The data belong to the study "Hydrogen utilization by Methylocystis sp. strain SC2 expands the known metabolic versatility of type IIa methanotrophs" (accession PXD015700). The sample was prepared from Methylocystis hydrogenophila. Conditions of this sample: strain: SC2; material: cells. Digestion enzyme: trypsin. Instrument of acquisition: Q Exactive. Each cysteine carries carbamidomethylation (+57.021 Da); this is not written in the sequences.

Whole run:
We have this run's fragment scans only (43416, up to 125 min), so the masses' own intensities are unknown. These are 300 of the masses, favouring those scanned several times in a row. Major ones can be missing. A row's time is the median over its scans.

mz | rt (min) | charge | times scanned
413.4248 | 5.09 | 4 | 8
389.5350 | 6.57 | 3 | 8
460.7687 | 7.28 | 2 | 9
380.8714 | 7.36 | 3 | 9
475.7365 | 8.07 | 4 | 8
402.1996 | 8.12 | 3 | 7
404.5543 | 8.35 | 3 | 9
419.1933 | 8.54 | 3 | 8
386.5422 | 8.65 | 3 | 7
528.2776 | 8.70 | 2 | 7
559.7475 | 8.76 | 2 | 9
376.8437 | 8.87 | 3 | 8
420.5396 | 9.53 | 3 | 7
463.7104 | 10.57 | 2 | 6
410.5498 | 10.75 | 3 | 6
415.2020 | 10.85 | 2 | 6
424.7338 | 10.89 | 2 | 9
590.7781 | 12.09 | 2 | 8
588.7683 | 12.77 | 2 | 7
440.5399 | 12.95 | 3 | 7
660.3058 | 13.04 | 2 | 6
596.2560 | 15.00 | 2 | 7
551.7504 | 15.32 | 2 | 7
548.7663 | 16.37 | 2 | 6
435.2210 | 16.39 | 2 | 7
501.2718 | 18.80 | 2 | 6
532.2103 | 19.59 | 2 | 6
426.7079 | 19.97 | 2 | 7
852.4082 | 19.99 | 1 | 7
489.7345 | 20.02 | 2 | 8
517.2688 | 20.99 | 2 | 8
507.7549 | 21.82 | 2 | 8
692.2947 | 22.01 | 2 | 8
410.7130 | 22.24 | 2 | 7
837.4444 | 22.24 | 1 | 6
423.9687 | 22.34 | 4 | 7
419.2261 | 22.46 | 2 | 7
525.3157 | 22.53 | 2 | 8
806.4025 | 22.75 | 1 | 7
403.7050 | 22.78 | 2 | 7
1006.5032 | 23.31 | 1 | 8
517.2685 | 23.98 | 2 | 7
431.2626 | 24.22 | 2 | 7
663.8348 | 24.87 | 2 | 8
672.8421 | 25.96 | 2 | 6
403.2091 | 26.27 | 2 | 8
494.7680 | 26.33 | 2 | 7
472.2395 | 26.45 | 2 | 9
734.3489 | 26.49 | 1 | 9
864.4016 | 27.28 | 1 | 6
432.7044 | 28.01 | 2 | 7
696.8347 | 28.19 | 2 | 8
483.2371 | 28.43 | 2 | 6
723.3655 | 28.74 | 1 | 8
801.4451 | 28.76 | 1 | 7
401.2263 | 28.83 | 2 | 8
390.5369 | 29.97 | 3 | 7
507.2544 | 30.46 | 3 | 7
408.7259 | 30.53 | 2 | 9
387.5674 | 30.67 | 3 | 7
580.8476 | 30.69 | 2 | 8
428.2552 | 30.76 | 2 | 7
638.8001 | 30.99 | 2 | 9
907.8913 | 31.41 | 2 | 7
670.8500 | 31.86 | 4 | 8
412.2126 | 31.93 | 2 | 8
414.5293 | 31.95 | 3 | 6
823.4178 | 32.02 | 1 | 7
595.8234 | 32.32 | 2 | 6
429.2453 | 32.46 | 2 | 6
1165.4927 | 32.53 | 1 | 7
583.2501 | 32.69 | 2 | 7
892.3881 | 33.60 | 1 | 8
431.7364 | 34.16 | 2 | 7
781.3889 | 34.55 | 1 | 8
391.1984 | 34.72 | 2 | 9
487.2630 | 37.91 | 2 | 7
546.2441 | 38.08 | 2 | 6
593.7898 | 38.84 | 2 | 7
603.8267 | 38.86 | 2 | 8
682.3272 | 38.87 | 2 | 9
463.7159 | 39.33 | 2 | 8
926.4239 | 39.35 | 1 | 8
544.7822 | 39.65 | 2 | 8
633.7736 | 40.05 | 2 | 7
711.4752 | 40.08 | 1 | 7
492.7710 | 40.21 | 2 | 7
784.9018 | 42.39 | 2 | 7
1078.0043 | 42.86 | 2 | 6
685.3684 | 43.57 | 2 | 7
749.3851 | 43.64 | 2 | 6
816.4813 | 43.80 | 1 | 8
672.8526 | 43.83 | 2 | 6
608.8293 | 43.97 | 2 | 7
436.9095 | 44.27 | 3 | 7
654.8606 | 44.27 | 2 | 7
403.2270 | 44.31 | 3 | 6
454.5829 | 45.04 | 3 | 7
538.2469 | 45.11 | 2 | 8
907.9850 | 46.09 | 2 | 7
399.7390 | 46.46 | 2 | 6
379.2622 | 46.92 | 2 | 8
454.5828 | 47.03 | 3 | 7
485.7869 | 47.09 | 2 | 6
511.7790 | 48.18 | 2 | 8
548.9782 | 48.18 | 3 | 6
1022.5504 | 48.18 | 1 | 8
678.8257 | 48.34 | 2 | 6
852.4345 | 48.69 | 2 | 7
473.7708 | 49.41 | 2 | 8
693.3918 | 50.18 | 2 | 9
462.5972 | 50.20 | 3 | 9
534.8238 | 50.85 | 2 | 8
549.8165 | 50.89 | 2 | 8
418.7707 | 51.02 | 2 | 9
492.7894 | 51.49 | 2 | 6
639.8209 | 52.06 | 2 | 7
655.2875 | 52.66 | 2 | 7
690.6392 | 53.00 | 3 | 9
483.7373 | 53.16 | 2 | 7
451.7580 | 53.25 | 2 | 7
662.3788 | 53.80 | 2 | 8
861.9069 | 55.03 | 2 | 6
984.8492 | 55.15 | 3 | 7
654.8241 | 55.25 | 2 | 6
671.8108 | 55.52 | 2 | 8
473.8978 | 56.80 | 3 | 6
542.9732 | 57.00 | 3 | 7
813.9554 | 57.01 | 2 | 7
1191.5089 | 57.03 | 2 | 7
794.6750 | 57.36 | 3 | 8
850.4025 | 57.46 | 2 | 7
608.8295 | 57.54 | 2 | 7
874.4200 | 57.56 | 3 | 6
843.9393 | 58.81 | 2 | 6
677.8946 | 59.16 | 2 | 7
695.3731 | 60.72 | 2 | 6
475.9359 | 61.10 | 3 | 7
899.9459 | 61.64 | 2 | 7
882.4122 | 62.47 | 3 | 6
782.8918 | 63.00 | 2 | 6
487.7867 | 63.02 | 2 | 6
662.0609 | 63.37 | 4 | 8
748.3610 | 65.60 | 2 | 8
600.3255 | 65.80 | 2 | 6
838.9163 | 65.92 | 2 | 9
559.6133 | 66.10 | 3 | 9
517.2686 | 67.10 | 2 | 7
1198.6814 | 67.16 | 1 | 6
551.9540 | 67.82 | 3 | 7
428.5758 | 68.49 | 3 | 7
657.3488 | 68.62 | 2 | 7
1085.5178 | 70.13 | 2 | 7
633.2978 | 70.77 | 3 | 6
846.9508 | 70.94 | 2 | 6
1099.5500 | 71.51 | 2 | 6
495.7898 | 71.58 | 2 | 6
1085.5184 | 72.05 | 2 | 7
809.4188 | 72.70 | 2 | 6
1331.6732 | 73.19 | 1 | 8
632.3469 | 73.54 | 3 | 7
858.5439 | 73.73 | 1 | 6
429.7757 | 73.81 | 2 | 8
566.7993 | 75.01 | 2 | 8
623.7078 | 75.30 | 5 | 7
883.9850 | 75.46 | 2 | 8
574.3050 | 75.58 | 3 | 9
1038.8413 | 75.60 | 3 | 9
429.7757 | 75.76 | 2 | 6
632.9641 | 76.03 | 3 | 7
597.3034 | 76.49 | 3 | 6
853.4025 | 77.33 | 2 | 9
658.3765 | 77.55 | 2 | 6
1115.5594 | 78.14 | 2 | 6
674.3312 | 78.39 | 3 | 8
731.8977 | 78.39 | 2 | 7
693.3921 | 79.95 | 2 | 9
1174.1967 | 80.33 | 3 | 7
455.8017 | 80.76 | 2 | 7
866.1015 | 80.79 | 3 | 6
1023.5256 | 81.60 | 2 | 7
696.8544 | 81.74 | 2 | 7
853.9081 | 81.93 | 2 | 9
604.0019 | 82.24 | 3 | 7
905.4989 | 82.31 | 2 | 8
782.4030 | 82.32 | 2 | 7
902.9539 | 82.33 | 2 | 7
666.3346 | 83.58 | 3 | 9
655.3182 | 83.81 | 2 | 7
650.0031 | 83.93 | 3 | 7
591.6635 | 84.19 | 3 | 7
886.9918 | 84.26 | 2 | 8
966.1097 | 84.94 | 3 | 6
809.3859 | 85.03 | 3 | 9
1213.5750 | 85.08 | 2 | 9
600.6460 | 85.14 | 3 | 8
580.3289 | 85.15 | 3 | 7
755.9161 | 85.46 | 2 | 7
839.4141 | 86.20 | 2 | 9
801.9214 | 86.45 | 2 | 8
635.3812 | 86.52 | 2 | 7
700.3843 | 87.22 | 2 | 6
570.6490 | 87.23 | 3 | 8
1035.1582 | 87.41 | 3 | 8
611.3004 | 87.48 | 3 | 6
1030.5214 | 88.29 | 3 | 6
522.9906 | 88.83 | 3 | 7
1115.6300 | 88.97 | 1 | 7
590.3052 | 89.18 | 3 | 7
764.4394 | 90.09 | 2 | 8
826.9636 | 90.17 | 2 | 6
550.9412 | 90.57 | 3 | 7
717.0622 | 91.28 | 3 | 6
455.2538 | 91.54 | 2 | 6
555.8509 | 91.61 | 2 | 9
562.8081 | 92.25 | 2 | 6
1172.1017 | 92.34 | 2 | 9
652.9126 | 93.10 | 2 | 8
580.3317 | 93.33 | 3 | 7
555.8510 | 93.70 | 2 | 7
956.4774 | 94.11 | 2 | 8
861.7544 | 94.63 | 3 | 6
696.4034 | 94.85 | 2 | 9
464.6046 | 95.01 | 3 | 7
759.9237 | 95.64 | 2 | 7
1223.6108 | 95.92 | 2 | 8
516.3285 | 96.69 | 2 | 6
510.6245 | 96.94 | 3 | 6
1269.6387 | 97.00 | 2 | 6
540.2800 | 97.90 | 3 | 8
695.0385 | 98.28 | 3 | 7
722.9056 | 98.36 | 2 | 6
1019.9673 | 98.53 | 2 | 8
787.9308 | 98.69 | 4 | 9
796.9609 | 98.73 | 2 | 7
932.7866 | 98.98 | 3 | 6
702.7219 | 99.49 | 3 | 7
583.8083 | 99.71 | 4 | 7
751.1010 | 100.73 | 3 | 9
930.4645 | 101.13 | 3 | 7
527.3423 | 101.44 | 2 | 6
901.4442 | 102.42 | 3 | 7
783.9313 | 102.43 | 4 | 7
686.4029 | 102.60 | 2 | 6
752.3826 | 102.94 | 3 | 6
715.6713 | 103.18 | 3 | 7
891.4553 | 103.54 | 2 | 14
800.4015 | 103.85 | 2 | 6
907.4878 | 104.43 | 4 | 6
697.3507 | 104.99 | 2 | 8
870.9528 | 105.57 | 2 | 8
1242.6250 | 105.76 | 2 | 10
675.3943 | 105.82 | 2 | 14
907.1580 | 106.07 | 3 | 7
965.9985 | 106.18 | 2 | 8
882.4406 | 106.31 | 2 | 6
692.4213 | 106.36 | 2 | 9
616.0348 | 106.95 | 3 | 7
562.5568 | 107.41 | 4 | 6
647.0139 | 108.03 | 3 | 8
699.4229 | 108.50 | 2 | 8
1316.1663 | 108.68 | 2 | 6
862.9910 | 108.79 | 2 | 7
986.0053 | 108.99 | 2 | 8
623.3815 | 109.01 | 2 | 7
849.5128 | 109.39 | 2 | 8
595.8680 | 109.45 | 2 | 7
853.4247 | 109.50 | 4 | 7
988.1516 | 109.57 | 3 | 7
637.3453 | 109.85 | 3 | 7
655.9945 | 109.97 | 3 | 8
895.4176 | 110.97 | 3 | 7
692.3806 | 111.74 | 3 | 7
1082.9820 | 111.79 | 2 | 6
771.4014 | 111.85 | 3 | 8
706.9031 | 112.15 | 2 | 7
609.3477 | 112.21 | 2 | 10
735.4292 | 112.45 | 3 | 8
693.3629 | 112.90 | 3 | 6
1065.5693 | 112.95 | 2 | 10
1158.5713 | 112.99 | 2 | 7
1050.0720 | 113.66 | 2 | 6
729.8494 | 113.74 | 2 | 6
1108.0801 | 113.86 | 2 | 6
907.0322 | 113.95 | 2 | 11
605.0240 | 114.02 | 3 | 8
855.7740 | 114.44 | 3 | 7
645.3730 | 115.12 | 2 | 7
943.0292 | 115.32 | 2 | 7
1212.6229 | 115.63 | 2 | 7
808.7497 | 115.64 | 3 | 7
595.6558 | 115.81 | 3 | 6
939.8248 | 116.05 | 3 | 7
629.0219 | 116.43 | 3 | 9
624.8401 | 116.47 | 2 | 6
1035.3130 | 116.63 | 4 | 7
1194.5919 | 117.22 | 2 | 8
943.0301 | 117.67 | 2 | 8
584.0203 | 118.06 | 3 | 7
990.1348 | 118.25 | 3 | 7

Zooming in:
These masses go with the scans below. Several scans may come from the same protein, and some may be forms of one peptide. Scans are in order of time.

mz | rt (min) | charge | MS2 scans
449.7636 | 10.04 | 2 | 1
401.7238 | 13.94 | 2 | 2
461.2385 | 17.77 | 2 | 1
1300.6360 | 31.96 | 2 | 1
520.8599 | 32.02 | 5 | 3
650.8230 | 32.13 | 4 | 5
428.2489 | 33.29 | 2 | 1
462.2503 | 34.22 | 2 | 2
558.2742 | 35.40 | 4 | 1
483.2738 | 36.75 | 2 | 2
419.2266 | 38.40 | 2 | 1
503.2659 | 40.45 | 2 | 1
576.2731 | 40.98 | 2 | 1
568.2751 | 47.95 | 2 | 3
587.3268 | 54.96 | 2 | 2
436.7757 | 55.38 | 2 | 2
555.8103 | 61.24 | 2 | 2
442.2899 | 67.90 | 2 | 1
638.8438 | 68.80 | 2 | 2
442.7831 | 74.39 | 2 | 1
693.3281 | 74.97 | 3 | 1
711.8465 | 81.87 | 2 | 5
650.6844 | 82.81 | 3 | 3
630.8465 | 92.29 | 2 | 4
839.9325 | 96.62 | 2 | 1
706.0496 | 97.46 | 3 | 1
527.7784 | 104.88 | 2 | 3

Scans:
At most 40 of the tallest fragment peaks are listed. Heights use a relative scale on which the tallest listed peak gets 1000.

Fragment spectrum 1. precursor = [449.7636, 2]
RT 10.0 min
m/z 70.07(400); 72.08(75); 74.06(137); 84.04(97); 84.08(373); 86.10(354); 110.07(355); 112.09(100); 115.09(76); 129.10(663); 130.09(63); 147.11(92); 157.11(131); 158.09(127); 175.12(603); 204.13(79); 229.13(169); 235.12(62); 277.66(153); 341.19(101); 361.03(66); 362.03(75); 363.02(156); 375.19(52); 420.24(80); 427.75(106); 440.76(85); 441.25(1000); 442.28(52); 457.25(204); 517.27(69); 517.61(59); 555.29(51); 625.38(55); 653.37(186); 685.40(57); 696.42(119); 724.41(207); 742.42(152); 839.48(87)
Peptide matches:
1. RGATAPVAR 0.98
Source protein: Cell division topological specificity factor (minE, A0ABX6EH56, Methylocystis rosea)
Fragment matches: 70.07 = P immonium, 72.08 = V immonium, 74.06 = T immonium, 112.09 = R-NH3 immonium, 157.11 = y1-H2O, 158.09 = y1-NH3, 175.12 = y1, 229.13 = b5^2, 277.66 = b6^2, 440.76 = precursor-H2O^2, 441.25 = precursor-NH3^2, 442.28 = y4, 457.25 = b5, 625.38 = a7, 653.37 = b7, 685.40 = y7, 696.42 = a8, 724.41 = b8, 742.42 = y8

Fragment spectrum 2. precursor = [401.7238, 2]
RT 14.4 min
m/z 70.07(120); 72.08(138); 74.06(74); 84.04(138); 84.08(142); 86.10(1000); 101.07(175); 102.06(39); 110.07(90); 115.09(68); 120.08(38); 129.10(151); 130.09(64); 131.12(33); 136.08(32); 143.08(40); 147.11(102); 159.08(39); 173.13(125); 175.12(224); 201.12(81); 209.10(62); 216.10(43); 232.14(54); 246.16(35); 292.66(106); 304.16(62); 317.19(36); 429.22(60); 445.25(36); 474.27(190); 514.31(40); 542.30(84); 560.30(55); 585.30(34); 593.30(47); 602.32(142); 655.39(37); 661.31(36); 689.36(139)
Peptide matches: none found

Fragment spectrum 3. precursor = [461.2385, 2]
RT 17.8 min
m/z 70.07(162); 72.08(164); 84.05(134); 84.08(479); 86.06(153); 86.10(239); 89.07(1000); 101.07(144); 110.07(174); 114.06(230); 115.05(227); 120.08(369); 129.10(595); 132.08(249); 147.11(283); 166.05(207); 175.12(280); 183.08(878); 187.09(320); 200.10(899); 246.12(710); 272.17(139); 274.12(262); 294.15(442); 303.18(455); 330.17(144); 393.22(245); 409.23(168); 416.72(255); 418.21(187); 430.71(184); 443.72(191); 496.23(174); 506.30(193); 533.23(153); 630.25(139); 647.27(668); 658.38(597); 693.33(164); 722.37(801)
Peptide matches:
1. AQSELVM[Oxidation]K 0.99
Source protein: Parvulin-like PPIase (F7D13_04555, A0ABX6EHL8, Methylocystis rosea)
Fragment matches: 72.08 = V immonium, 84.05 = E-H2O immonium, 84.08 = K-NH3 immonium, 86.10 = L/I immonium, 101.07 = Q immonium, 129.10 = y1-H2O, 147.11 = y1, 183.08 = b2-NH3, 200.10 = b2, 294.15 = y2, 330.17 = internal SEL, 393.22 = y3, 416.72 = y7-H2O^2, 506.30 = y4, 658.38 = y6-CH4SO, 722.37 = y6

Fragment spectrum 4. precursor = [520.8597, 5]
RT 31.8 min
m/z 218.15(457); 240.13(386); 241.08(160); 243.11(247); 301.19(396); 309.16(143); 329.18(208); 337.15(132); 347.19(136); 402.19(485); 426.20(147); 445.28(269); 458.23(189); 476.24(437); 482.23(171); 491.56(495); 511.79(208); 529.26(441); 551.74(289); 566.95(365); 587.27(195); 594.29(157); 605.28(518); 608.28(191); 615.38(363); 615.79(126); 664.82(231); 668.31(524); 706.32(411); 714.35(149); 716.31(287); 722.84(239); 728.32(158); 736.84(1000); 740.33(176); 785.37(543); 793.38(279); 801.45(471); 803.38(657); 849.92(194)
Peptide matches:
1. NQKPETEYHAHHILVPTEEEAK 0.99
Source protein: Parvulin-like PPIase (F7D13_04555, A0ABX6EHL8, Methylocystis rosea)
Fragment matches: 218.15 = y2, 243.11 = b2, 329.18 = y3-H2O, 347.19 = y3, 402.19 = y7^2, 458.23 = y4-H2O, 476.24 = y4, 491.56 = b12^3, 529.26 = b13^3, 566.95 = b14^3, 587.27 = y5-H2O, 605.28 = y5, 668.31 = b11^2, 706.32 = y6, 728.32 = b12-NH3^2, 736.84 = b12^2, 785.37 = y7-H2O, 793.38 = b13^2, 803.38 = y7, 849.92 = b14^2

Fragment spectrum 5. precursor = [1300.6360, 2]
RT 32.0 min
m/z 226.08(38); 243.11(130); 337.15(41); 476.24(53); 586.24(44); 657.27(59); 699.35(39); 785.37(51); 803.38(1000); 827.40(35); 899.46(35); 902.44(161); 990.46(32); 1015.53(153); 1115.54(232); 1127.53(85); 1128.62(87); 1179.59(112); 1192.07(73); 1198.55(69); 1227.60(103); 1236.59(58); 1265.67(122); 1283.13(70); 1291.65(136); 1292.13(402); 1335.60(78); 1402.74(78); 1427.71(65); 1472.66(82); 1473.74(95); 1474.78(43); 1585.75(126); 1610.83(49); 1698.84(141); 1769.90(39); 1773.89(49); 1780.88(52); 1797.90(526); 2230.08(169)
Same neutral mass as scan 4, in a different charge state and at about the same time. The peaks in common include that scan's b2, y4 and y7.
Peptide matches:
1. NQKPETEYHAHHILVPTEEEAK 0.99
Source protein: Parvulin-like PPIase (F7D13_04555, A0ABX6EHL8, Methylocystis rosea)
Fragment matches: 226.08 = b2-NH3, 243.11 = b2, 476.24 = y4, 586.24 = internal PTEEE, 657.27 = internal PTEEEA, 785.37 = y7-H2O, 803.38 = y7, 827.40 = b7, 899.46 = b15^2, 902.44 = y8, 990.46 = b8, 1015.53 = y9, 1115.54 = y19^2, 1127.53 = b9, 1128.62 = y10, 1179.59 = y20^2, 1192.07 = b20^2, 1198.55 = b10, 1227.60 = b21^2, 1265.67 = y11, 1291.65 = precursor-H2O^2, 1292.13 = precursor-NH3^2, 1335.60 = b11, 1402.74 = y12, 1472.66 = b12, 1585.75 = b13, 1610.83 = y14, 1698.84 = b14, 1773.89 = y15, 1780.88 = b15-NH3, 1797.90 = b15, 2230.08 = y19

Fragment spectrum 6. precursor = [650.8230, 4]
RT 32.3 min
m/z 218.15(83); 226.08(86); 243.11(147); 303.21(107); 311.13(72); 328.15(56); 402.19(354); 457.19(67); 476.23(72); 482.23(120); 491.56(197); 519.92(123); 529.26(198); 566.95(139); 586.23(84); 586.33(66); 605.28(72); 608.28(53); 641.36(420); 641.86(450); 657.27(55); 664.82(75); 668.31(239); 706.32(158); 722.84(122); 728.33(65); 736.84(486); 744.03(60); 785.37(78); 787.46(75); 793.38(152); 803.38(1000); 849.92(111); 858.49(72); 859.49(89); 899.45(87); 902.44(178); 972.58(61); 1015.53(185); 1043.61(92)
Same neutral mass as scan 4, at another charge and at about the same time. Shared peaks include scan 4's b14^2, b14^3, y2, y4, y5, y6, y7 and y7^2.
Peptide matches:
1. NQKPETEYHAHHILVPTEEEAK 0.99
Source protein: Parvulin-like PPIase (F7D13_04555, A0ABX6EHL8, Methylocystis rosea)
Fragment matches: 218.15 = y2, 226.08 = b2-NH3, 243.11 = b2, 402.19 = y7^2, 457.19 = internal PETE, 476.23 = y4, 491.56 = b12^3, 529.26 = b13^3, 566.95 = b14^3, 586.23 = internal PTEEE, 605.28 = y5, 668.31 = b11^2, 706.32 = y6, 728.33 = b12-NH3^2, 736.84 = b12^2, 744.03 = y19^3, 785.37 = y7-H2O, 793.38 = b13^2, 803.38 = y7, 849.92 = b14^2, 899.45 = b15^2, 902.44 = y8, 1015.53 = y9

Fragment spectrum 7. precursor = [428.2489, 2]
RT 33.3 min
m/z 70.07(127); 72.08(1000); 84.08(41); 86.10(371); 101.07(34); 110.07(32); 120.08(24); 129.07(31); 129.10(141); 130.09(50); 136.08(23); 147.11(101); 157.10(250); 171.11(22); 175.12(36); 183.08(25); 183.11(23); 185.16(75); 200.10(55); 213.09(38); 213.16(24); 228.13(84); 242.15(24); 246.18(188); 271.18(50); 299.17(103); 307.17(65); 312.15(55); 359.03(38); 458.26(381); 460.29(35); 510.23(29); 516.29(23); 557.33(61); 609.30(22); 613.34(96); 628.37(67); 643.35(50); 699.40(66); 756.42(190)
Peptide matches:
1. VGAAVPDVK 0.99
Source protein: UDP-N-acetylenolpyruvoylglucosamine reductase (murB, A0A3G8M5R2, Methylocystis rosea)
Fragment matches: 70.07 = P immonium, 72.08 = V immonium, 84.08 = K-NH3 immonium, 101.07 = internal GA-CO, 129.07 = internal GA, 129.10 = a2, 130.09 = y1-NH3, 147.11 = y1, 157.10 = b2, 171.11 = internal AV, 200.10 = internal GAA, 213.09 = internal PD, 228.13 = b3, 242.15 = internal AAV, 246.18 = y2, 271.18 = a4, 299.17 = b4, 312.15 = internal VPD, 458.26 = y4, 557.33 = y5, 628.37 = y6, 699.40 = y7, 756.42 = y8

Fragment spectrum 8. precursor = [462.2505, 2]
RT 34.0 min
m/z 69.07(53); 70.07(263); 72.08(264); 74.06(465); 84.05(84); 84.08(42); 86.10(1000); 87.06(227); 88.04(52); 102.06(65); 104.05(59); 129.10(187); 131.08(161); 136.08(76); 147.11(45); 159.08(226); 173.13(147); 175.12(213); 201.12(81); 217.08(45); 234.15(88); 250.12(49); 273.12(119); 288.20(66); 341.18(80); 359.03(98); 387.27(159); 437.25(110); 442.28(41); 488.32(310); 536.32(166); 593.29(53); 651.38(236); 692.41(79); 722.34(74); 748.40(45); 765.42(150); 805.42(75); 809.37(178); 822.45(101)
Peptide matches:
1. TGNYTVLR 0.99
Source protein: DUF4864 domain-containing protein (EHO51_11035, A0A3G8M5F6, Methylocystis rosea)
Fragment matches: 72.08 = V immonium, 74.06 = a1, 86.10 = L/I immonium, 87.06 = N immonium, 131.08 = a2, 136.08 = Y immonium, 159.08 = b2, 173.13 = internal TV-CO, 175.12 = y1, 201.12 = internal TV, 273.12 = b3, 288.20 = y2, 387.27 = y3, 488.32 = y4, 651.38 = y5, 748.40 = y6-NH3, 765.42 = y6, 805.42 = y7-NH3, 822.45 = y7

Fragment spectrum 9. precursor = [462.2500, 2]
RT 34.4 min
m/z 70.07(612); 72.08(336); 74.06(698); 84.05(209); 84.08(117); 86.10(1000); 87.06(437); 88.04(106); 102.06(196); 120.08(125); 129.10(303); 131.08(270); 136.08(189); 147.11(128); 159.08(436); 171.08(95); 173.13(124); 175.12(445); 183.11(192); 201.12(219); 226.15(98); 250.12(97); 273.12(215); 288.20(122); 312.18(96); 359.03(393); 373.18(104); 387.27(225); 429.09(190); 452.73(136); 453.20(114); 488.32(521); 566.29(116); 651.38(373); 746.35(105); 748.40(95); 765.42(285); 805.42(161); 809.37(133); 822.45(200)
The same precursor as scan 8 and at about the same time. Recurring here: scan 8's b3, y1, y2, y3, y4, y5, y6 and y7.
Peptide matches:
1. TGNYTVLR 0.99
Source protein: DUF4864 domain-containing protein (EHO51_11035, A0A3G8M5F6, Methylocystis rosea)
Fragment matches: 72.08 = V immonium, 74.06 = a1, 86.10 = L/I immonium, 87.06 = N immonium, 131.08 = a2, 136.08 = Y immonium, 159.08 = b2, 173.13 = internal TV-CO, 175.12 = y1, 183.11 = internal TV-H2O, 201.12 = internal TV, 273.12 = b3, 288.20 = y2, 387.27 = y3, 488.32 = y4, 651.38 = y5, 748.40 = y6-NH3, 765.42 = y6, 805.42 = y7-NH3, 822.45 = y7

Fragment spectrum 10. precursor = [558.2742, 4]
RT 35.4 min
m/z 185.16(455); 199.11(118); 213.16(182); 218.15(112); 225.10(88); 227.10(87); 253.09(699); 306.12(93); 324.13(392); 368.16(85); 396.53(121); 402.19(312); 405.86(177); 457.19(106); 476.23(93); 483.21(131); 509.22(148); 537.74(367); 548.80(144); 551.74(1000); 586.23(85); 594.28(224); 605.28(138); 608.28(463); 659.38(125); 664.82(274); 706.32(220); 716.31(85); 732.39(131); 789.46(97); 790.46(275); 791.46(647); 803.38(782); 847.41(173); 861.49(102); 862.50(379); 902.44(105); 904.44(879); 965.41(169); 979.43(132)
Relative to scan 5, this peptide measures about 370.19 Da lighter. Shared peaks include scan 5's y4, y7 and y8. Moved by the same mass: scan 5's b11 to 965.41 (b8 here).
Peptide matches:
1. PETEYHAHHILVPTEEEAK 0.99
Source protein: Parvulin-like PPIase (F7D13_04555, A0ABX6EHL8, Methylocystis rosea)
Fragment matches: 185.16 = internal LV-CO, 199.11 = a2, 213.16 = internal LV, 218.15 = y2, 227.10 = b2, 368.16 = b9^3, 402.19 = y7^2, 405.86 = b10^3, 457.19 = b4, 476.23 = y4, 483.21 = b8^2, 551.74 = b9^2, 605.28 = y5, 608.28 = b10^2, 664.82 = b11^2, 706.32 = y6, 803.38 = y7, 902.44 = y8, 965.41 = b8

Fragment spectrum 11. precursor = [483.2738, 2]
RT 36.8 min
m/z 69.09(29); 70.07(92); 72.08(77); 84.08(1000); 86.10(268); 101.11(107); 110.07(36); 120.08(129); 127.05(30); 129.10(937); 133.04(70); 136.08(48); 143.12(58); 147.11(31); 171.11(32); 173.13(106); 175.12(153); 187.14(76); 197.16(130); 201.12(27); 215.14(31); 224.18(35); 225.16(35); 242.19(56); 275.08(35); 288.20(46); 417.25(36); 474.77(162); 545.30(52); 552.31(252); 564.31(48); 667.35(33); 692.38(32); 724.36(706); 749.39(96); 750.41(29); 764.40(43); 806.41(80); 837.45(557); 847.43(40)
Peptide matches:
1. KLGDYLTR 0.98
Source protein: Uncharacterized protein (F7D13_00455, A0ABX6ECF8, Methylocystis rosea)
Fragment matches: 84.08 = K-NH3 immonium, 86.10 = L/I immonium, 101.11 = a1, 136.08 = Y immonium, 143.12 = internal LG-CO, 171.11 = internal LG, 175.12 = y1, 187.14 = internal LT-CO, 215.14 = internal LT, 224.18 = b2-H2O, 225.16 = b2-NH3, 242.19 = b2, 474.77 = precursor-NH3^2, 552.31 = y4, 667.35 = y5, 724.36 = y6, 837.45 = y7

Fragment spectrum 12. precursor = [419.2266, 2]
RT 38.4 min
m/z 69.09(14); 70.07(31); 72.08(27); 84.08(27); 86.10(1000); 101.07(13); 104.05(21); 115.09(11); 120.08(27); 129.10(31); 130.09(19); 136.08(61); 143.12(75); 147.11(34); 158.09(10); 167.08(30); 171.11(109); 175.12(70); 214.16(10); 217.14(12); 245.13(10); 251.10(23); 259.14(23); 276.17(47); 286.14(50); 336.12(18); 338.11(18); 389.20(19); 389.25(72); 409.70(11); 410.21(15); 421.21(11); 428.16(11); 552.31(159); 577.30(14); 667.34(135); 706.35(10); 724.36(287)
Against scan 11, the neutral mass is about 128.09 Da lighter. Recurring here: that scan's y1, y4, y5 and y6.
Peptide matches:
1. LGDYLTR 0.99
Source protein: Uncharacterized protein (F7D13_00455, A0ABX6ECF8, Methylocystis rosea)
Fragment matches: 86.10 = L/I immonium, 136.08 = Y immonium, 143.12 = a2, 158.09 = y1-NH3, 171.11 = b2, 175.12 = y1, 259.14 = y2-NH3, 276.17 = y2, 286.14 = b3, 336.12 = internal GDY, 389.25 = y3, 552.31 = y4, 667.34 = y5, 706.35 = y6-H2O, 724.36 = y6

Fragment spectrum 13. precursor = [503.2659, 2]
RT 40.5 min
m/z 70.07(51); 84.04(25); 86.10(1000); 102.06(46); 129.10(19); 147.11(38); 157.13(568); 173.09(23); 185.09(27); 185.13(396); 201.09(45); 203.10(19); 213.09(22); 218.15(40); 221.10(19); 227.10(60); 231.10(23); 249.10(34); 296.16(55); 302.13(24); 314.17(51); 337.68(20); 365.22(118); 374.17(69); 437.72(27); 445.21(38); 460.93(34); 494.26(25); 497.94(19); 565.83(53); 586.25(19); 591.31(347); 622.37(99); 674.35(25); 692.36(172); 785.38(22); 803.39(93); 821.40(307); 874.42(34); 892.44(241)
Peptide matches:
1. LAETPEFAK 0.99
Source protein: Parvulin-like PPIase (F7D13_04555, A0ABX6EHL8, Methylocystis rosea)
Fragment matches: 70.07 = P immonium, 84.04 = E-H2O immonium, 86.10 = L/I immonium, 102.06 = E immonium, 129.10 = y1-H2O, 147.11 = y1, 157.13 = a2, 173.09 = internal AE-CO, 185.13 = b2, 201.09 = internal AE, 203.10 = internal ET-CO, 213.09 = internal ET-H2O, 218.15 = y2, 227.10 = internal PE, 231.10 = internal ET, 296.16 = y5^2, 302.13 = internal AET, 314.17 = b3, 337.68 = y6-H2O^2, 365.22 = y3, 374.17 = internal PEF, 437.72 = y8-H2O^2, 445.21 = internal PEFA, 494.26 = y4, 591.31 = y5, 674.35 = y6-H2O, 692.36 = y6, 803.39 = y7-H2O, 821.40 = y7, 874.42 = y8-H2O, 892.44 = y8

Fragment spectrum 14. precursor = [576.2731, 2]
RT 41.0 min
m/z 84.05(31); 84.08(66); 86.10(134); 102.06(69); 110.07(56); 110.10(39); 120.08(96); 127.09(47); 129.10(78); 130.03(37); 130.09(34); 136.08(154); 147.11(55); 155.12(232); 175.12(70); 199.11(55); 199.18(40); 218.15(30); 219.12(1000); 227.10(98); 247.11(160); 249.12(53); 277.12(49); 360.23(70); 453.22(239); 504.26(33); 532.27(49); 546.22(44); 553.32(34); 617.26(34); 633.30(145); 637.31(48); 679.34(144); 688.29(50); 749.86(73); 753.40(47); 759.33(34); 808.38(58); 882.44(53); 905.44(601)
Peptide matches:
1. M[Oxidation]VPEFGDAAAK 0.99
Source protein: Parvulin-like PPIase (F7D13_04555, A0ABX6EHL8, Methylocystis rosea)
Fragment matches: 84.05 = E-H2O immonium, 84.08 = K-NH3 immonium, 102.06 = E immonium, 120.08 = F immonium, 129.10 = y1-H2O, 130.09 = y1-NH3, 147.11 = y1, 199.11 = internal PE-CO, 218.15 = y2, 219.12 = a2, 227.10 = internal PE, 247.11 = b2, 249.12 = internal EF-CO, 277.12 = internal EF, 360.23 = y4, 453.22 = y9^2, 532.27 = y6, 546.22 = internal PEFGD, 617.26 = internal PEFGDA, 679.34 = y7, 808.38 = y8, 905.44 = y9

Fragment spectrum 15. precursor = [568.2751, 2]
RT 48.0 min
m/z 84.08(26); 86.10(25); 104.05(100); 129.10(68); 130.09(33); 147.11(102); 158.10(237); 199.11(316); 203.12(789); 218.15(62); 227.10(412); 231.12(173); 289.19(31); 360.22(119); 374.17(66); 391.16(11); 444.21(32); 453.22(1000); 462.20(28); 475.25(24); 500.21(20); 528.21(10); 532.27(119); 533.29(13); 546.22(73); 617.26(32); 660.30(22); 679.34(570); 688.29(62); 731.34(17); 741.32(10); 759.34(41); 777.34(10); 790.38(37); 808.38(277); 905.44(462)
Compared with scan 14, this peptide measures about 16.00 Da lighter. Recurring here: that scan's y1, y2, y4, y6, y7, y8, y9 and y9^2. Moved by the same mass: that scan's b2 to 231.12.
Peptide matches:
1. MVPEFGDAAAK 0.99
Source protein: Parvulin-like PPIase (F7D13_04555, A0ABX6EHL8, Methylocystis rosea)
Fragment matches: 84.08 = K-NH3 immonium, 104.05 = M immonium, 129.10 = y1-H2O, 130.09 = y1-NH3, 147.11 = y1, 199.11 = internal PE-CO, 203.12 = a2, 218.15 = y2, 227.10 = internal PE, 231.12 = b2, 289.19 = y3, 360.22 = y4, 374.17 = internal PEF, 391.16 = internal FGDA, 444.21 = y9-H2O^2, 453.22 = y9^2, 475.25 = y5, 532.27 = y6, 546.22 = internal PEFGD, 617.26 = internal PEFGDA, 679.34 = y7, 790.38 = y8-H2O, 808.38 = y8, 905.44 = y9

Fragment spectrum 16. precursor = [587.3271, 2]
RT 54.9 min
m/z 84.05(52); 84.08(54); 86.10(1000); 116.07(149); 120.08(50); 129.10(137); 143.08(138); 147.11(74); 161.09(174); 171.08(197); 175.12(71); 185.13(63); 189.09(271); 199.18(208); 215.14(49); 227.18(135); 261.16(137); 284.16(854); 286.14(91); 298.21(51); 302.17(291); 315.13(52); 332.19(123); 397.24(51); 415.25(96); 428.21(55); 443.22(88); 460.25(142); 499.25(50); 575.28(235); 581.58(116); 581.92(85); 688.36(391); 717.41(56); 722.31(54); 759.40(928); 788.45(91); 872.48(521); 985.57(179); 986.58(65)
Peptide matches:
1. STLLALDQANK 0.99
Source protein: DUF4864 domain-containing protein (EHO51_11035, A0A3G8M5F6, Methylocystis rosea)
Fragment matches: 84.05 = Q-NH3 immonium, 84.08 = K-NH3 immonium, 86.10 = L/I immonium, 129.10 = y1-H2O, 147.11 = y1, 161.09 = a2, 171.08 = b2-H2O, 185.13 = internal LA, 189.09 = b2, 199.18 = internal LL-CO, 215.14 = internal TL, 227.18 = internal LL, 261.16 = y2, 284.16 = b3-H2O, 298.21 = internal LLA, 302.17 = b3, 315.13 = internal DQA, 332.19 = y3, 397.24 = b4-H2O, 415.25 = b4, 428.21 = internal ALDQ, 443.22 = y4-NH3, 460.25 = y4, 575.28 = y5, 688.36 = y6, 759.40 = y7, 872.48 = y8, 985.57 = y9

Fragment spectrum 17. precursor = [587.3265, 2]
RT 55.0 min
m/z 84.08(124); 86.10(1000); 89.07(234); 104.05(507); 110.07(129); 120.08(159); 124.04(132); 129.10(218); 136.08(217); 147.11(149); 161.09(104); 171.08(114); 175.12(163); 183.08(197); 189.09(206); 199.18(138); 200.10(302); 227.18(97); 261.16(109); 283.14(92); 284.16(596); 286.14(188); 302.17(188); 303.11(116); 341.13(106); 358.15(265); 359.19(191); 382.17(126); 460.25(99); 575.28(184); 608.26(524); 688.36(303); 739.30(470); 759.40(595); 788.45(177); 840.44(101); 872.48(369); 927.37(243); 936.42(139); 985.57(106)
Same precursor as scan 16 and at about the same time. Recurring here: scan 16's y1, y2, y4, y5, y6, y7, y8 and y9.
Peptide matches:
1. STLLALDQANK 0.99
Source protein: DUF4864 domain-containing protein (EHO51_11035, A0A3G8M5F6, Methylocystis rosea)
Fragment matches: 84.08 = K-NH3 immonium, 86.10 = L/I immonium, 129.10 = y1-H2O, 147.11 = y1, 161.09 = a2, 171.08 = b2-H2O, 189.09 = b2, 199.18 = internal LL-CO, 200.10 = internal QA, 227.18 = internal LL, 261.16 = y2, 284.16 = b3-H2O, 302.17 = b3, 460.25 = y4, 575.28 = y5, 688.36 = y6, 759.40 = y7, 872.48 = y8, 985.57 = y9

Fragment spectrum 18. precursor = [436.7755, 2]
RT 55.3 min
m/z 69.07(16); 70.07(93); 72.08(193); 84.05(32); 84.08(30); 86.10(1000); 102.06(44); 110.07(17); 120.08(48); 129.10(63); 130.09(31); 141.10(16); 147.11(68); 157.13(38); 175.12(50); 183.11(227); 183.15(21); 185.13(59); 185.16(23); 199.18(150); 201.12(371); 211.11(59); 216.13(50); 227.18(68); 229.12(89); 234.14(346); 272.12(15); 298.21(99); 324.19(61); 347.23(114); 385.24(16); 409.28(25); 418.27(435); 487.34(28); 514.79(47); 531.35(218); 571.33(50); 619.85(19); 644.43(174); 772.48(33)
Peptide matches:
1. EVLIAISK 0.99
Source protein: Cell division topological specificity factor (minE, A0ABX6EH56, Methylocystis rosea)
Fragment matches: 72.08 = V immonium, 84.05 = E-H2O immonium, 84.08 = K-NH3 immonium, 86.10 = L/I immonium, 102.06 = a1, 129.10 = y1-H2O, 130.09 = y1-NH3, 147.11 = y1, 157.13 = internal IA-CO, 185.13 = internal IA, 199.18 = internal LI-CO, 201.12 = a2, 211.11 = b2-H2O, 216.13 = y2-H2O, 227.18 = internal LI, 229.12 = b2, 234.14 = y2, 298.21 = internal LIA, 324.19 = b3-H2O, 347.23 = y3, 385.24 = internal IAIS, 418.27 = y4, 531.35 = y5, 644.43 = y6

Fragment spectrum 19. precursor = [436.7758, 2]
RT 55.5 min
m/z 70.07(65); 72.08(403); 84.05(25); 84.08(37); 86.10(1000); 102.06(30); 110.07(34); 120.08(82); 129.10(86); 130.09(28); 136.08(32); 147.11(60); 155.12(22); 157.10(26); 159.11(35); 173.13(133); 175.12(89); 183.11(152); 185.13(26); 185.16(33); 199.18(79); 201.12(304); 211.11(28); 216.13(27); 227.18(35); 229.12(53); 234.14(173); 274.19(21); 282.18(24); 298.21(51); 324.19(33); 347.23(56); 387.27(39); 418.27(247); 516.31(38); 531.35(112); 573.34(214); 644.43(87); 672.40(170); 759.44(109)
Same precursor as scan 18 and at about the same time. The peaks in common include that scan's b2, y1, y2, y3, y4, y5 and y6.
Peptide matches:
1. EVLIAISK 0.99
Source protein: Cell division topological specificity factor (minE, A0ABX6EH56, Methylocystis rosea)
Fragment matches: 72.08 = V immonium, 84.05 = E-H2O immonium, 84.08 = K-NH3 immonium, 86.10 = L/I immonium, 102.06 = a1, 129.10 = y1-H2O, 130.09 = y1-NH3, 147.11 = y1, 185.13 = internal IA, 199.18 = internal LI-CO, 201.12 = a2, 211.11 = b2-H2O, 216.13 = y2-H2O, 227.18 = internal LI, 229.12 = b2, 234.14 = y2, 298.21 = internal LIA, 324.19 = b3-H2O, 347.23 = y3, 418.27 = y4, 531.35 = y5, 644.43 = y6
Looks chimeric with: LSVGEIVR, 2+, precursor 436.76. Ions: 175.12 = y1, 274.19 = y2, 387.27 = y3, 516.31 = y4, 573.34 = y5, 672.40 = y6, 759.44 = y7

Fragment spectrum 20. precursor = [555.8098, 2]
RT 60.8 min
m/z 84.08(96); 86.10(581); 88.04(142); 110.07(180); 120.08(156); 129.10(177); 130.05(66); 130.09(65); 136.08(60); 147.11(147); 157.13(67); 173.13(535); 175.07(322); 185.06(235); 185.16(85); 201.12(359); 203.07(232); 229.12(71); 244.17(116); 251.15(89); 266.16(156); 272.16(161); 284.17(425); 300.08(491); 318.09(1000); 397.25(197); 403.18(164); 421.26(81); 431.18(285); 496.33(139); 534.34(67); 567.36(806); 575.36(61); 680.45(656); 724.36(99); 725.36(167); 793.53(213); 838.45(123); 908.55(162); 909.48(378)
Peptide matches:
1. DSDLIAVLHK 0.99
Source protein: Cell division topological specificity factor (minE, A0ABX6EH56, Methylocystis rosea)
Fragment matches: 84.08 = K-NH3 immonium, 86.10 = L/I immonium, 88.04 = a1, 110.07 = H immonium, 129.10 = y1-H2O, 130.09 = y1-NH3, 147.11 = y1, 175.07 = a2, 185.06 = b2-H2O, 201.12 = internal DL-CO, 203.07 = b2, 229.12 = internal DL, 251.15 = internal LH, 266.16 = y2-H2O, 284.17 = y2, 300.08 = b3-H2O, 318.09 = b3, 397.25 = y3, 403.18 = a4, 421.26 = internal AVLH, 431.18 = b4, 496.33 = y4, 567.36 = y5, 680.45 = y6, 793.53 = y7

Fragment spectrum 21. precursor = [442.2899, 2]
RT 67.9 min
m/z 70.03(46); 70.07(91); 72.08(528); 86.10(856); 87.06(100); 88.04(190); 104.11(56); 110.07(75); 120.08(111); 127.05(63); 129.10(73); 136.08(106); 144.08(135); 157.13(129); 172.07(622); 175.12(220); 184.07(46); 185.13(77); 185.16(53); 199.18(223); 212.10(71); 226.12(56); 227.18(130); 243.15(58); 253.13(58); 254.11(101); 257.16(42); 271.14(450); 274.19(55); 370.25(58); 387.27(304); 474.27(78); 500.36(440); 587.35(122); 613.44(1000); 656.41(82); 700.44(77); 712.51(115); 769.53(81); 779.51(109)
Peptide matches:
1. NGVLILVR 0.99
Source protein: DUF4864 domain-containing protein (EHO51_11035, A0A3G8M5F6, Methylocystis rosea)
Fragment matches: 72.08 = V immonium, 86.10 = L/I immonium, 87.06 = a1, 144.08 = a2, 172.07 = b2, 175.12 = y1, 199.18 = internal LI-CO, 227.18 = internal LI, 243.15 = a3, 253.13 = b3-H2O, 254.11 = b3-NH3, 257.16 = y2-NH3, 271.14 = b3, 274.19 = y2, 370.25 = y3-NH3, 387.27 = y3, 500.36 = y4, 613.44 = y5, 712.51 = y6, 769.53 = y7

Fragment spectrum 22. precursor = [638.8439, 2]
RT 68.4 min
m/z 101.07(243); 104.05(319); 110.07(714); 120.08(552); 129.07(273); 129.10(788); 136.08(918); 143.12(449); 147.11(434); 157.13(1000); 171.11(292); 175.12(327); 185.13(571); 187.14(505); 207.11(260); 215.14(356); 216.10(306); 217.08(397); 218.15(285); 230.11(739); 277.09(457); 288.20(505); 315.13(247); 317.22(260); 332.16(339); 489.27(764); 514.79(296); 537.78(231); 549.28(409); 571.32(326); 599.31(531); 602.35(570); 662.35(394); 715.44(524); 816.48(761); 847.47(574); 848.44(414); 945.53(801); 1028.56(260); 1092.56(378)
Peptide matches:
1. ALM[Oxidation]ETLLGDVAK 0.99
Source protein: Parvulin-like PPIase (F7D13_04555, A0ABX6EHL8, Methylocystis rosea)
Fragment matches: 104.05 = M immonium, 129.10 = y1-H2O, 147.11 = y1, 157.13 = a2, 185.13 = b2, 218.15 = y2, 317.22 = y3, 332.16 = b3, 489.27 = y5, 537.78 = y10-H2O^2, 602.35 = y6, 715.44 = y7, 816.48 = y8, 945.53 = y9, 1028.56 = y10-CH4SO, 1092.56 = y10

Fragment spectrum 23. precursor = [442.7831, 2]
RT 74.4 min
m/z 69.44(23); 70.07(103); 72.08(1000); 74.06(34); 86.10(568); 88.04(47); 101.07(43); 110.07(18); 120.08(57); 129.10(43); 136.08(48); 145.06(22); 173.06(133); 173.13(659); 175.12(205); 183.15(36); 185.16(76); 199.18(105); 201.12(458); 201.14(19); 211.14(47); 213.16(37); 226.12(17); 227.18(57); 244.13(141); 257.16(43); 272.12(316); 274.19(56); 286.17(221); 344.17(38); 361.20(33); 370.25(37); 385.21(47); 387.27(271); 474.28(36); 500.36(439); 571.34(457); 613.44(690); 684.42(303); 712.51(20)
Compared with scan 21, this peptide measures about 0.99 Da heavier. Shared peaks include scan 21's y1, y2, y3, y4, y5 and y6. Moved by the same mass: that scan's b2 to 173.06, b3 to 272.12.
Peptide matches:
1. N[Deamidated]GVLILVR 0.98
Source protein: DUF4864 domain-containing protein (EHO51_11035, A0A3G8M5F6, Methylocystis rosea)
Fragment matches: 72.08 = V immonium, 86.10 = L/I immonium, 88.04 = a1, 145.06 = a2, 173.06 = b2, 175.12 = y1, 185.16 = internal VL-CO, 199.18 = internal LI-CO, 213.16 = internal VL, 227.18 = internal LI, 244.13 = a3, 257.16 = y2-NH3, 272.12 = b3, 274.19 = y2, 370.25 = y3-NH3, 385.21 = b4, 387.27 = y3, 500.36 = y4, 613.44 = y5, 712.51 = y6

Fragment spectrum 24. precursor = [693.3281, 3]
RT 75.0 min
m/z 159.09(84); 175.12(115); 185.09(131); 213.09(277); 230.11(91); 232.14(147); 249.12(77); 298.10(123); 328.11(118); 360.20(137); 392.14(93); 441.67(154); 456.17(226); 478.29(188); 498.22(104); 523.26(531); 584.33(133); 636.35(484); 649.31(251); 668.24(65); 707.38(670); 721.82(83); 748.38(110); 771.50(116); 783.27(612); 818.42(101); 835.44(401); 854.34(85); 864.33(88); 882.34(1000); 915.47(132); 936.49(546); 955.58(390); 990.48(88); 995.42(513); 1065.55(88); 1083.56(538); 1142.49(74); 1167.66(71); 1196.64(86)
Peptide matches:
1. HCSAPDDVIFTQALYQGR 0.99
Source protein: UDP-N-acetylenolpyruvoylglucosamine reductase (murB, A0A3G8M5R2, Methylocystis rosea)
Fragment matches: 175.12 = y1, 185.09 = internal PD-CO, 213.09 = internal PD, 230.11 = internal TQ, 232.14 = y2, 249.12 = internal FT, 298.10 = b2, 328.11 = internal PDD, 360.20 = y3, 392.14 = b7^2, 441.67 = b8^2, 456.17 = b4, 498.22 = b9^2, 523.26 = y4, 636.35 = y5, 668.24 = b6, 707.38 = y6, 721.82 = b13^2, 783.27 = b7, 818.42 = y7-NH3, 835.44 = y7, 854.34 = a8, 864.33 = b8-H2O, 882.34 = b8, 936.49 = y8, 995.42 = b9, 1065.55 = y9-H2O, 1083.56 = y9, 1142.49 = b10, 1196.64 = y10

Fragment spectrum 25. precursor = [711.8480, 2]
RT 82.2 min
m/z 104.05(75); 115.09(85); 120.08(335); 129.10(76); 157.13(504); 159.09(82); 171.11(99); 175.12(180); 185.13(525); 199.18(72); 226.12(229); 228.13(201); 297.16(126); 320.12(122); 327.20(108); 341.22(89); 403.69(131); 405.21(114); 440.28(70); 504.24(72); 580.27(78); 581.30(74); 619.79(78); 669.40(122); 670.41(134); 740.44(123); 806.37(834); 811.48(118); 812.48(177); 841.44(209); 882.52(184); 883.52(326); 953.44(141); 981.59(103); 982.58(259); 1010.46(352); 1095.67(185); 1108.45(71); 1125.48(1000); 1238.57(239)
Peptide matches:
1. ALIDGFPEEFER 0.99
Source protein: Uncharacterized protein (F7D13_00455, A0ABX6ECF8, Methylocystis rosea)
Fragment matches: 120.08 = F immonium, 157.13 = a2, 175.12 = y1, 185.13 = b2, 320.12 = internal DGF, 403.69 = y6^2, 580.27 = y4, 619.79 = y10^2, 806.37 = y6, 953.44 = y7, 1010.46 = y8, 1125.48 = y9, 1238.57 = y10

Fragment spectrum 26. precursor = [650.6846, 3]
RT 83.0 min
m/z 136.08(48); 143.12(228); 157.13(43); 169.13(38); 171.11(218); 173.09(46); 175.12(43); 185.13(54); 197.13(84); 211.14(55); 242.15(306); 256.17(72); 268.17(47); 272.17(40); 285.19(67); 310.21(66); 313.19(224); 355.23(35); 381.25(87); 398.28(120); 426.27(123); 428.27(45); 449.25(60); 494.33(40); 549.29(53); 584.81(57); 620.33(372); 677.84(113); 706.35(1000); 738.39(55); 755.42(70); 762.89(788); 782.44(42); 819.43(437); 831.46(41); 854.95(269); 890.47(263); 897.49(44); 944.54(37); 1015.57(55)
Peptide matches: no reliable match

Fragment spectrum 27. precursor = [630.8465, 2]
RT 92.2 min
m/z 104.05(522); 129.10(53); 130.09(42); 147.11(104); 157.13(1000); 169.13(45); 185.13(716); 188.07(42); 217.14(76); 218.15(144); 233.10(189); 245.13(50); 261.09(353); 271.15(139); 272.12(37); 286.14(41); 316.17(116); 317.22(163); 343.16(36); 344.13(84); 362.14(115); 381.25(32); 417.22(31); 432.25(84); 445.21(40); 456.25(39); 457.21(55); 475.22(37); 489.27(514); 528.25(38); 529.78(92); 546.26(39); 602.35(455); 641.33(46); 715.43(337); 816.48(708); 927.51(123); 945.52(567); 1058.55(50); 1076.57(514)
Relative to scan 22, the neutral mass is about 15.99 Da lighter. Recurring here: that scan's y1, y2, y3, y5, y6, y7, y8 and y9. Moved by the same mass: scan 22's b3 to 316.17, y10 to 1076.57.
Peptide matches:
1. ALMETLLGDVAK 0.99
Source protein: Parvulin-like PPIase (F7D13_04555, A0ABX6EHL8, Methylocystis rosea)
Fragment matches: 104.05 = M immonium, 129.10 = y1-H2O, 130.09 = y1-NH3, 147.11 = y1, 157.13 = a2, 185.13 = b2, 217.14 = internal LM-CO, 218.15 = y2, 233.10 = internal ME-CO, 245.13 = internal LM, 261.09 = internal ME, 272.12 = internal GDV, 286.14 = internal LGD, 316.17 = b3, 317.22 = y3, 343.16 = internal GDVA, 344.13 = internal MET-H2O, 362.14 = internal MET, 417.22 = a4, 432.25 = y4, 445.21 = b4, 475.22 = internal LMET, 489.27 = y5, 528.25 = b5-H2O, 529.78 = y10-H2O^2, 546.26 = b5, 602.35 = y6, 641.33 = b6-H2O, 715.43 = y7, 816.48 = y8, 927.51 = y9-H2O, 945.52 = y9, 1058.55 = y10-H2O, 1076.57 = y10

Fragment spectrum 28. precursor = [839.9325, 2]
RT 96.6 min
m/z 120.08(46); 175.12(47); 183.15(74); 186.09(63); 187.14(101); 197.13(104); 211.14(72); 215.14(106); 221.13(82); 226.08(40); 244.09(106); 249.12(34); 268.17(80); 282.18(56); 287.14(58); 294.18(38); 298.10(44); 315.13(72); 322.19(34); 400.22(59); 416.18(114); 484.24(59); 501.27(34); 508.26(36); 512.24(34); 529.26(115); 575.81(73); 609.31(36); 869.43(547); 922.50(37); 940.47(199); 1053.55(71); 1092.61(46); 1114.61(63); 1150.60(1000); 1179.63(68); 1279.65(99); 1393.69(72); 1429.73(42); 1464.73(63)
Peptide matches:
1. ITANEPLAPYTWFR 0.99
Source protein: UDP-N-acetylenolpyruvoylglucosamine reductase (murB, A0A3G8M5R2, Methylocystis rosea)
Fragment matches: 120.08 = F immonium, 175.12 = y1, 183.15 = internal PL-CO, 186.09 = internal AN, 187.14 = a2, 197.13 = b2-H2O, 211.14 = internal PL, 215.14 = b2, 226.08 = internal NE-H2O, 244.09 = internal NE, 268.17 = b3-H2O, 282.18 = internal PLA, 287.14 = internal TAN, 315.13 = internal ANE, 322.19 = y2, 400.22 = b4, 416.18 = internal TANE, 501.27 = a5, 508.26 = y3, 512.24 = b5-NH3, 529.26 = b5, 575.81 = y9^2, 609.31 = y4, 869.43 = y6, 940.47 = y7, 1053.55 = y8, 1150.60 = y9, 1279.65 = y10, 1393.69 = y11, 1464.73 = y12

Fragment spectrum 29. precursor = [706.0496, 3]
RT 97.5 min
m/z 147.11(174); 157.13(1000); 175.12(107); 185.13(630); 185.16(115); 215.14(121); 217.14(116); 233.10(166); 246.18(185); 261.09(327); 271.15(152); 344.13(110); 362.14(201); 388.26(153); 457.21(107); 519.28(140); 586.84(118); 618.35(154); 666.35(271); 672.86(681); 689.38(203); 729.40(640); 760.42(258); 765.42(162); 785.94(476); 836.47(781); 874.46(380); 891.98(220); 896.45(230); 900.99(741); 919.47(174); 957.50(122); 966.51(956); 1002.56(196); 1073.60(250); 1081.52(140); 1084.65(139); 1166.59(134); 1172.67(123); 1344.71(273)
Compared with scan 27, the neutral mass is about 855.45 Da heavier. Recurring here: scan 27's b2 and y1. Shifted by that mass: that scan's y2 to 1073.60 (y11 here), y3 to 1172.67 (y12 here), y5 to 1344.71 (y14 here).
Peptide matches:
1. ALMETLLGDVAKNAATEAAVK 0.99
Source protein: Parvulin-like PPIase (F7D13_04555, A0ABX6EHL8, Methylocystis rosea)
Fragment matches: 147.11 = y1, 157.13 = a2, 185.13 = b2, 215.14 = internal TL, 233.10 = internal ME-CO, 246.18 = y2, 261.09 = internal ME, 344.13 = internal MET-H2O, 362.14 = internal MET, 388.26 = y4, 586.84 = y12^2, 618.35 = y6, 672.86 = y14^2, 689.38 = y7, 729.40 = y15^2, 760.42 = y8, 785.94 = y16^2, 836.47 = y17^2, 874.46 = y9, 891.98 = y18-H2O^2, 900.99 = y18^2, 957.50 = y19-H2O^2, 966.51 = y19^2, 1002.56 = y10, 1073.60 = y11, 1172.67 = y12, 1344.71 = y14

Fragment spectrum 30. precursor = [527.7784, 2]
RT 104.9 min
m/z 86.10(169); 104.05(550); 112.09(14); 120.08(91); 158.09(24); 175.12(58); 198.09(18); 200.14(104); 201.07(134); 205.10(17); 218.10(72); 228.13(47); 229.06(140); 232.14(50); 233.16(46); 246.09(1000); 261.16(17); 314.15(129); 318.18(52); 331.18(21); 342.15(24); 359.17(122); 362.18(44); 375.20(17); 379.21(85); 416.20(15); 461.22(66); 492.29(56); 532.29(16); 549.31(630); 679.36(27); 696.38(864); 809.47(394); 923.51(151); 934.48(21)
Peptide matches:
1. MNIFGLFGR 0.99
Source protein: Cell division topological specificity factor (minE, A0ABX6EH56, Methylocystis rosea)
Fragment matches: 86.10 = L/I immonium, 104.05 = M immonium, 112.09 = R-NH3 immonium, 120.08 = F immonium, 158.09 = y1-NH3, 175.12 = y1, 200.14 = internal NI-CO, 205.10 = internal FG, 218.10 = a2, 228.13 = internal NI, 229.06 = b2-NH3, 232.14 = y2, 233.16 = internal IF-CO, 246.09 = b2, 261.16 = internal IF, 318.18 = internal IFG, 331.18 = a3, 342.15 = b3-NH3, 359.17 = b3, 362.18 = y3-NH3, 375.20 = internal NIF, 379.21 = y3, 492.29 = y4, 532.29 = y5-NH3, 549.31 = y5, 679.36 = y6-NH3, 696.38 = y6, 809.47 = y7, 923.51 = y8

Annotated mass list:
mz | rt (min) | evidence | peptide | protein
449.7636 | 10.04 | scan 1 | RGATAPVAR | minE
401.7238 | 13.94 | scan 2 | not assigned | -
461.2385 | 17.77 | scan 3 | AQSELVM[Oxidation]K | Parvulin-like PPIase (A0ABX6EHL8)
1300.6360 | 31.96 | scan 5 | NQKPETEYHAHHILVPTEEEAK | Parvulin-like PPIase (A0ABX6EHL8)
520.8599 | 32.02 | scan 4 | NQKPETEYHAHHILVPTEEEAK | Parvulin-like PPIase (A0ABX6EHL8)
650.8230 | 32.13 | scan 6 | NQKPETEYHAHHILVPTEEEAK | Parvulin-like PPIase (A0ABX6EHL8)
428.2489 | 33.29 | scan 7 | VGAAVPDVK | murB
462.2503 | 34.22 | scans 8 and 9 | TGNYTVLR | DUF4864 domain-containing protein (A0A3G8M5F6)
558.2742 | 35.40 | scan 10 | PETEYHAHHILVPTEEEAK | Parvulin-like PPIase (A0ABX6EHL8)
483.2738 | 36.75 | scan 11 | KLGDYLTR | Uncharacterized protein (A0ABX6ECF8)
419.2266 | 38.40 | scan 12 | LGDYLTR | Uncharacterized protein (A0ABX6ECF8)
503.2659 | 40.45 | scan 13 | LAETPEFAK | Parvulin-like PPIase (A0ABX6EHL8)
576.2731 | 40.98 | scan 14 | M[Oxidation]VPEFGDAAAK | Parvulin-like PPIase (A0ABX6EHL8)
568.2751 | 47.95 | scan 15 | MVPEFGDAAAK | Parvulin-like PPIase (A0ABX6EHL8)
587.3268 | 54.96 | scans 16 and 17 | STLLALDQANK | DUF4864 domain-containing protein (A0A3G8M5F6)
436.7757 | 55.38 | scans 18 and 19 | EVLIAISK | minE
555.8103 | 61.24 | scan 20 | DSDLIAVLHK | minE
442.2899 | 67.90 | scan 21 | NGVLILVR | DUF4864 domain-containing protein (A0A3G8M5F6)
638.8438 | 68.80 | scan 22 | ALM[Oxidation]ETLLGDVAK | Parvulin-like PPIase (A0ABX6EHL8)
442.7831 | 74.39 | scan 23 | N[Deamidated]GVLILVR | DUF4864 domain-containing protein (A0A3G8M5F6)
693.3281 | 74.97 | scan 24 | HCSAPDDVIFTQALYQGR | murB
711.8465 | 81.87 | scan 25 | ALIDGFPEEFER | Uncharacterized protein (A0ABX6ECF8)
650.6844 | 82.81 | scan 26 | not assigned | -
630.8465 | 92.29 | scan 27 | ALMETLLGDVAK | Parvulin-like PPIase (A0ABX6EHL8)
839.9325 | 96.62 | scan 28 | ITANEPLAPYTWFR | murB
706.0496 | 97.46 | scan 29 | ALMETLLGDVAKNAATEAAVK | Parvulin-like PPIase (A0ABX6EHL8)
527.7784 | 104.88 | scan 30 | MNIFGLFGR | minE

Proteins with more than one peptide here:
- Scans 1, 18, 19, 20 and 30: 4 peptides of Cell division topological specificity factor (minE, A0ABX6EH56, Methylocystis rosea). These scans cover residues 1-18 and 34-51 of its 106 residues.
- Scans 3, 4, 5, 6, 10, 13, 14, 15, 22, 27 and 29: 7 peptides of Parvulin-like PPIase (F7D13_04555, A0ABX6EHL8, Methylocystis rosea). These scans cover residues 96-104, 113-133, 142-163, 201-211 and 258-265 of its 300 residues.
- Scans 7, 24 and 28: 3 peptides of UDP-N-acetylenolpyruvoylglucosamine reductase (murB, A0A3G8M5R2, Methylocystis rosea). These scans cover residues 21-34, 105-113 and 181-198 of its 306 residues.
- Scans 8, 9, 16, 17, 21 and 23: 3 peptides of DUF4864 domain-containing protein (EHO51_11035, A0A3G8M5F6, Methylocystis rosea). These scans cover residues 51-77 of its 196 residues.
- Scans 11, 12 and 25: 3 peptides of Uncharacterized protein (F7D13_00455, A0ABX6ECF8, Methylocystis rosea). These scans cover residues 14-21 and 96-107 of its 142 residues.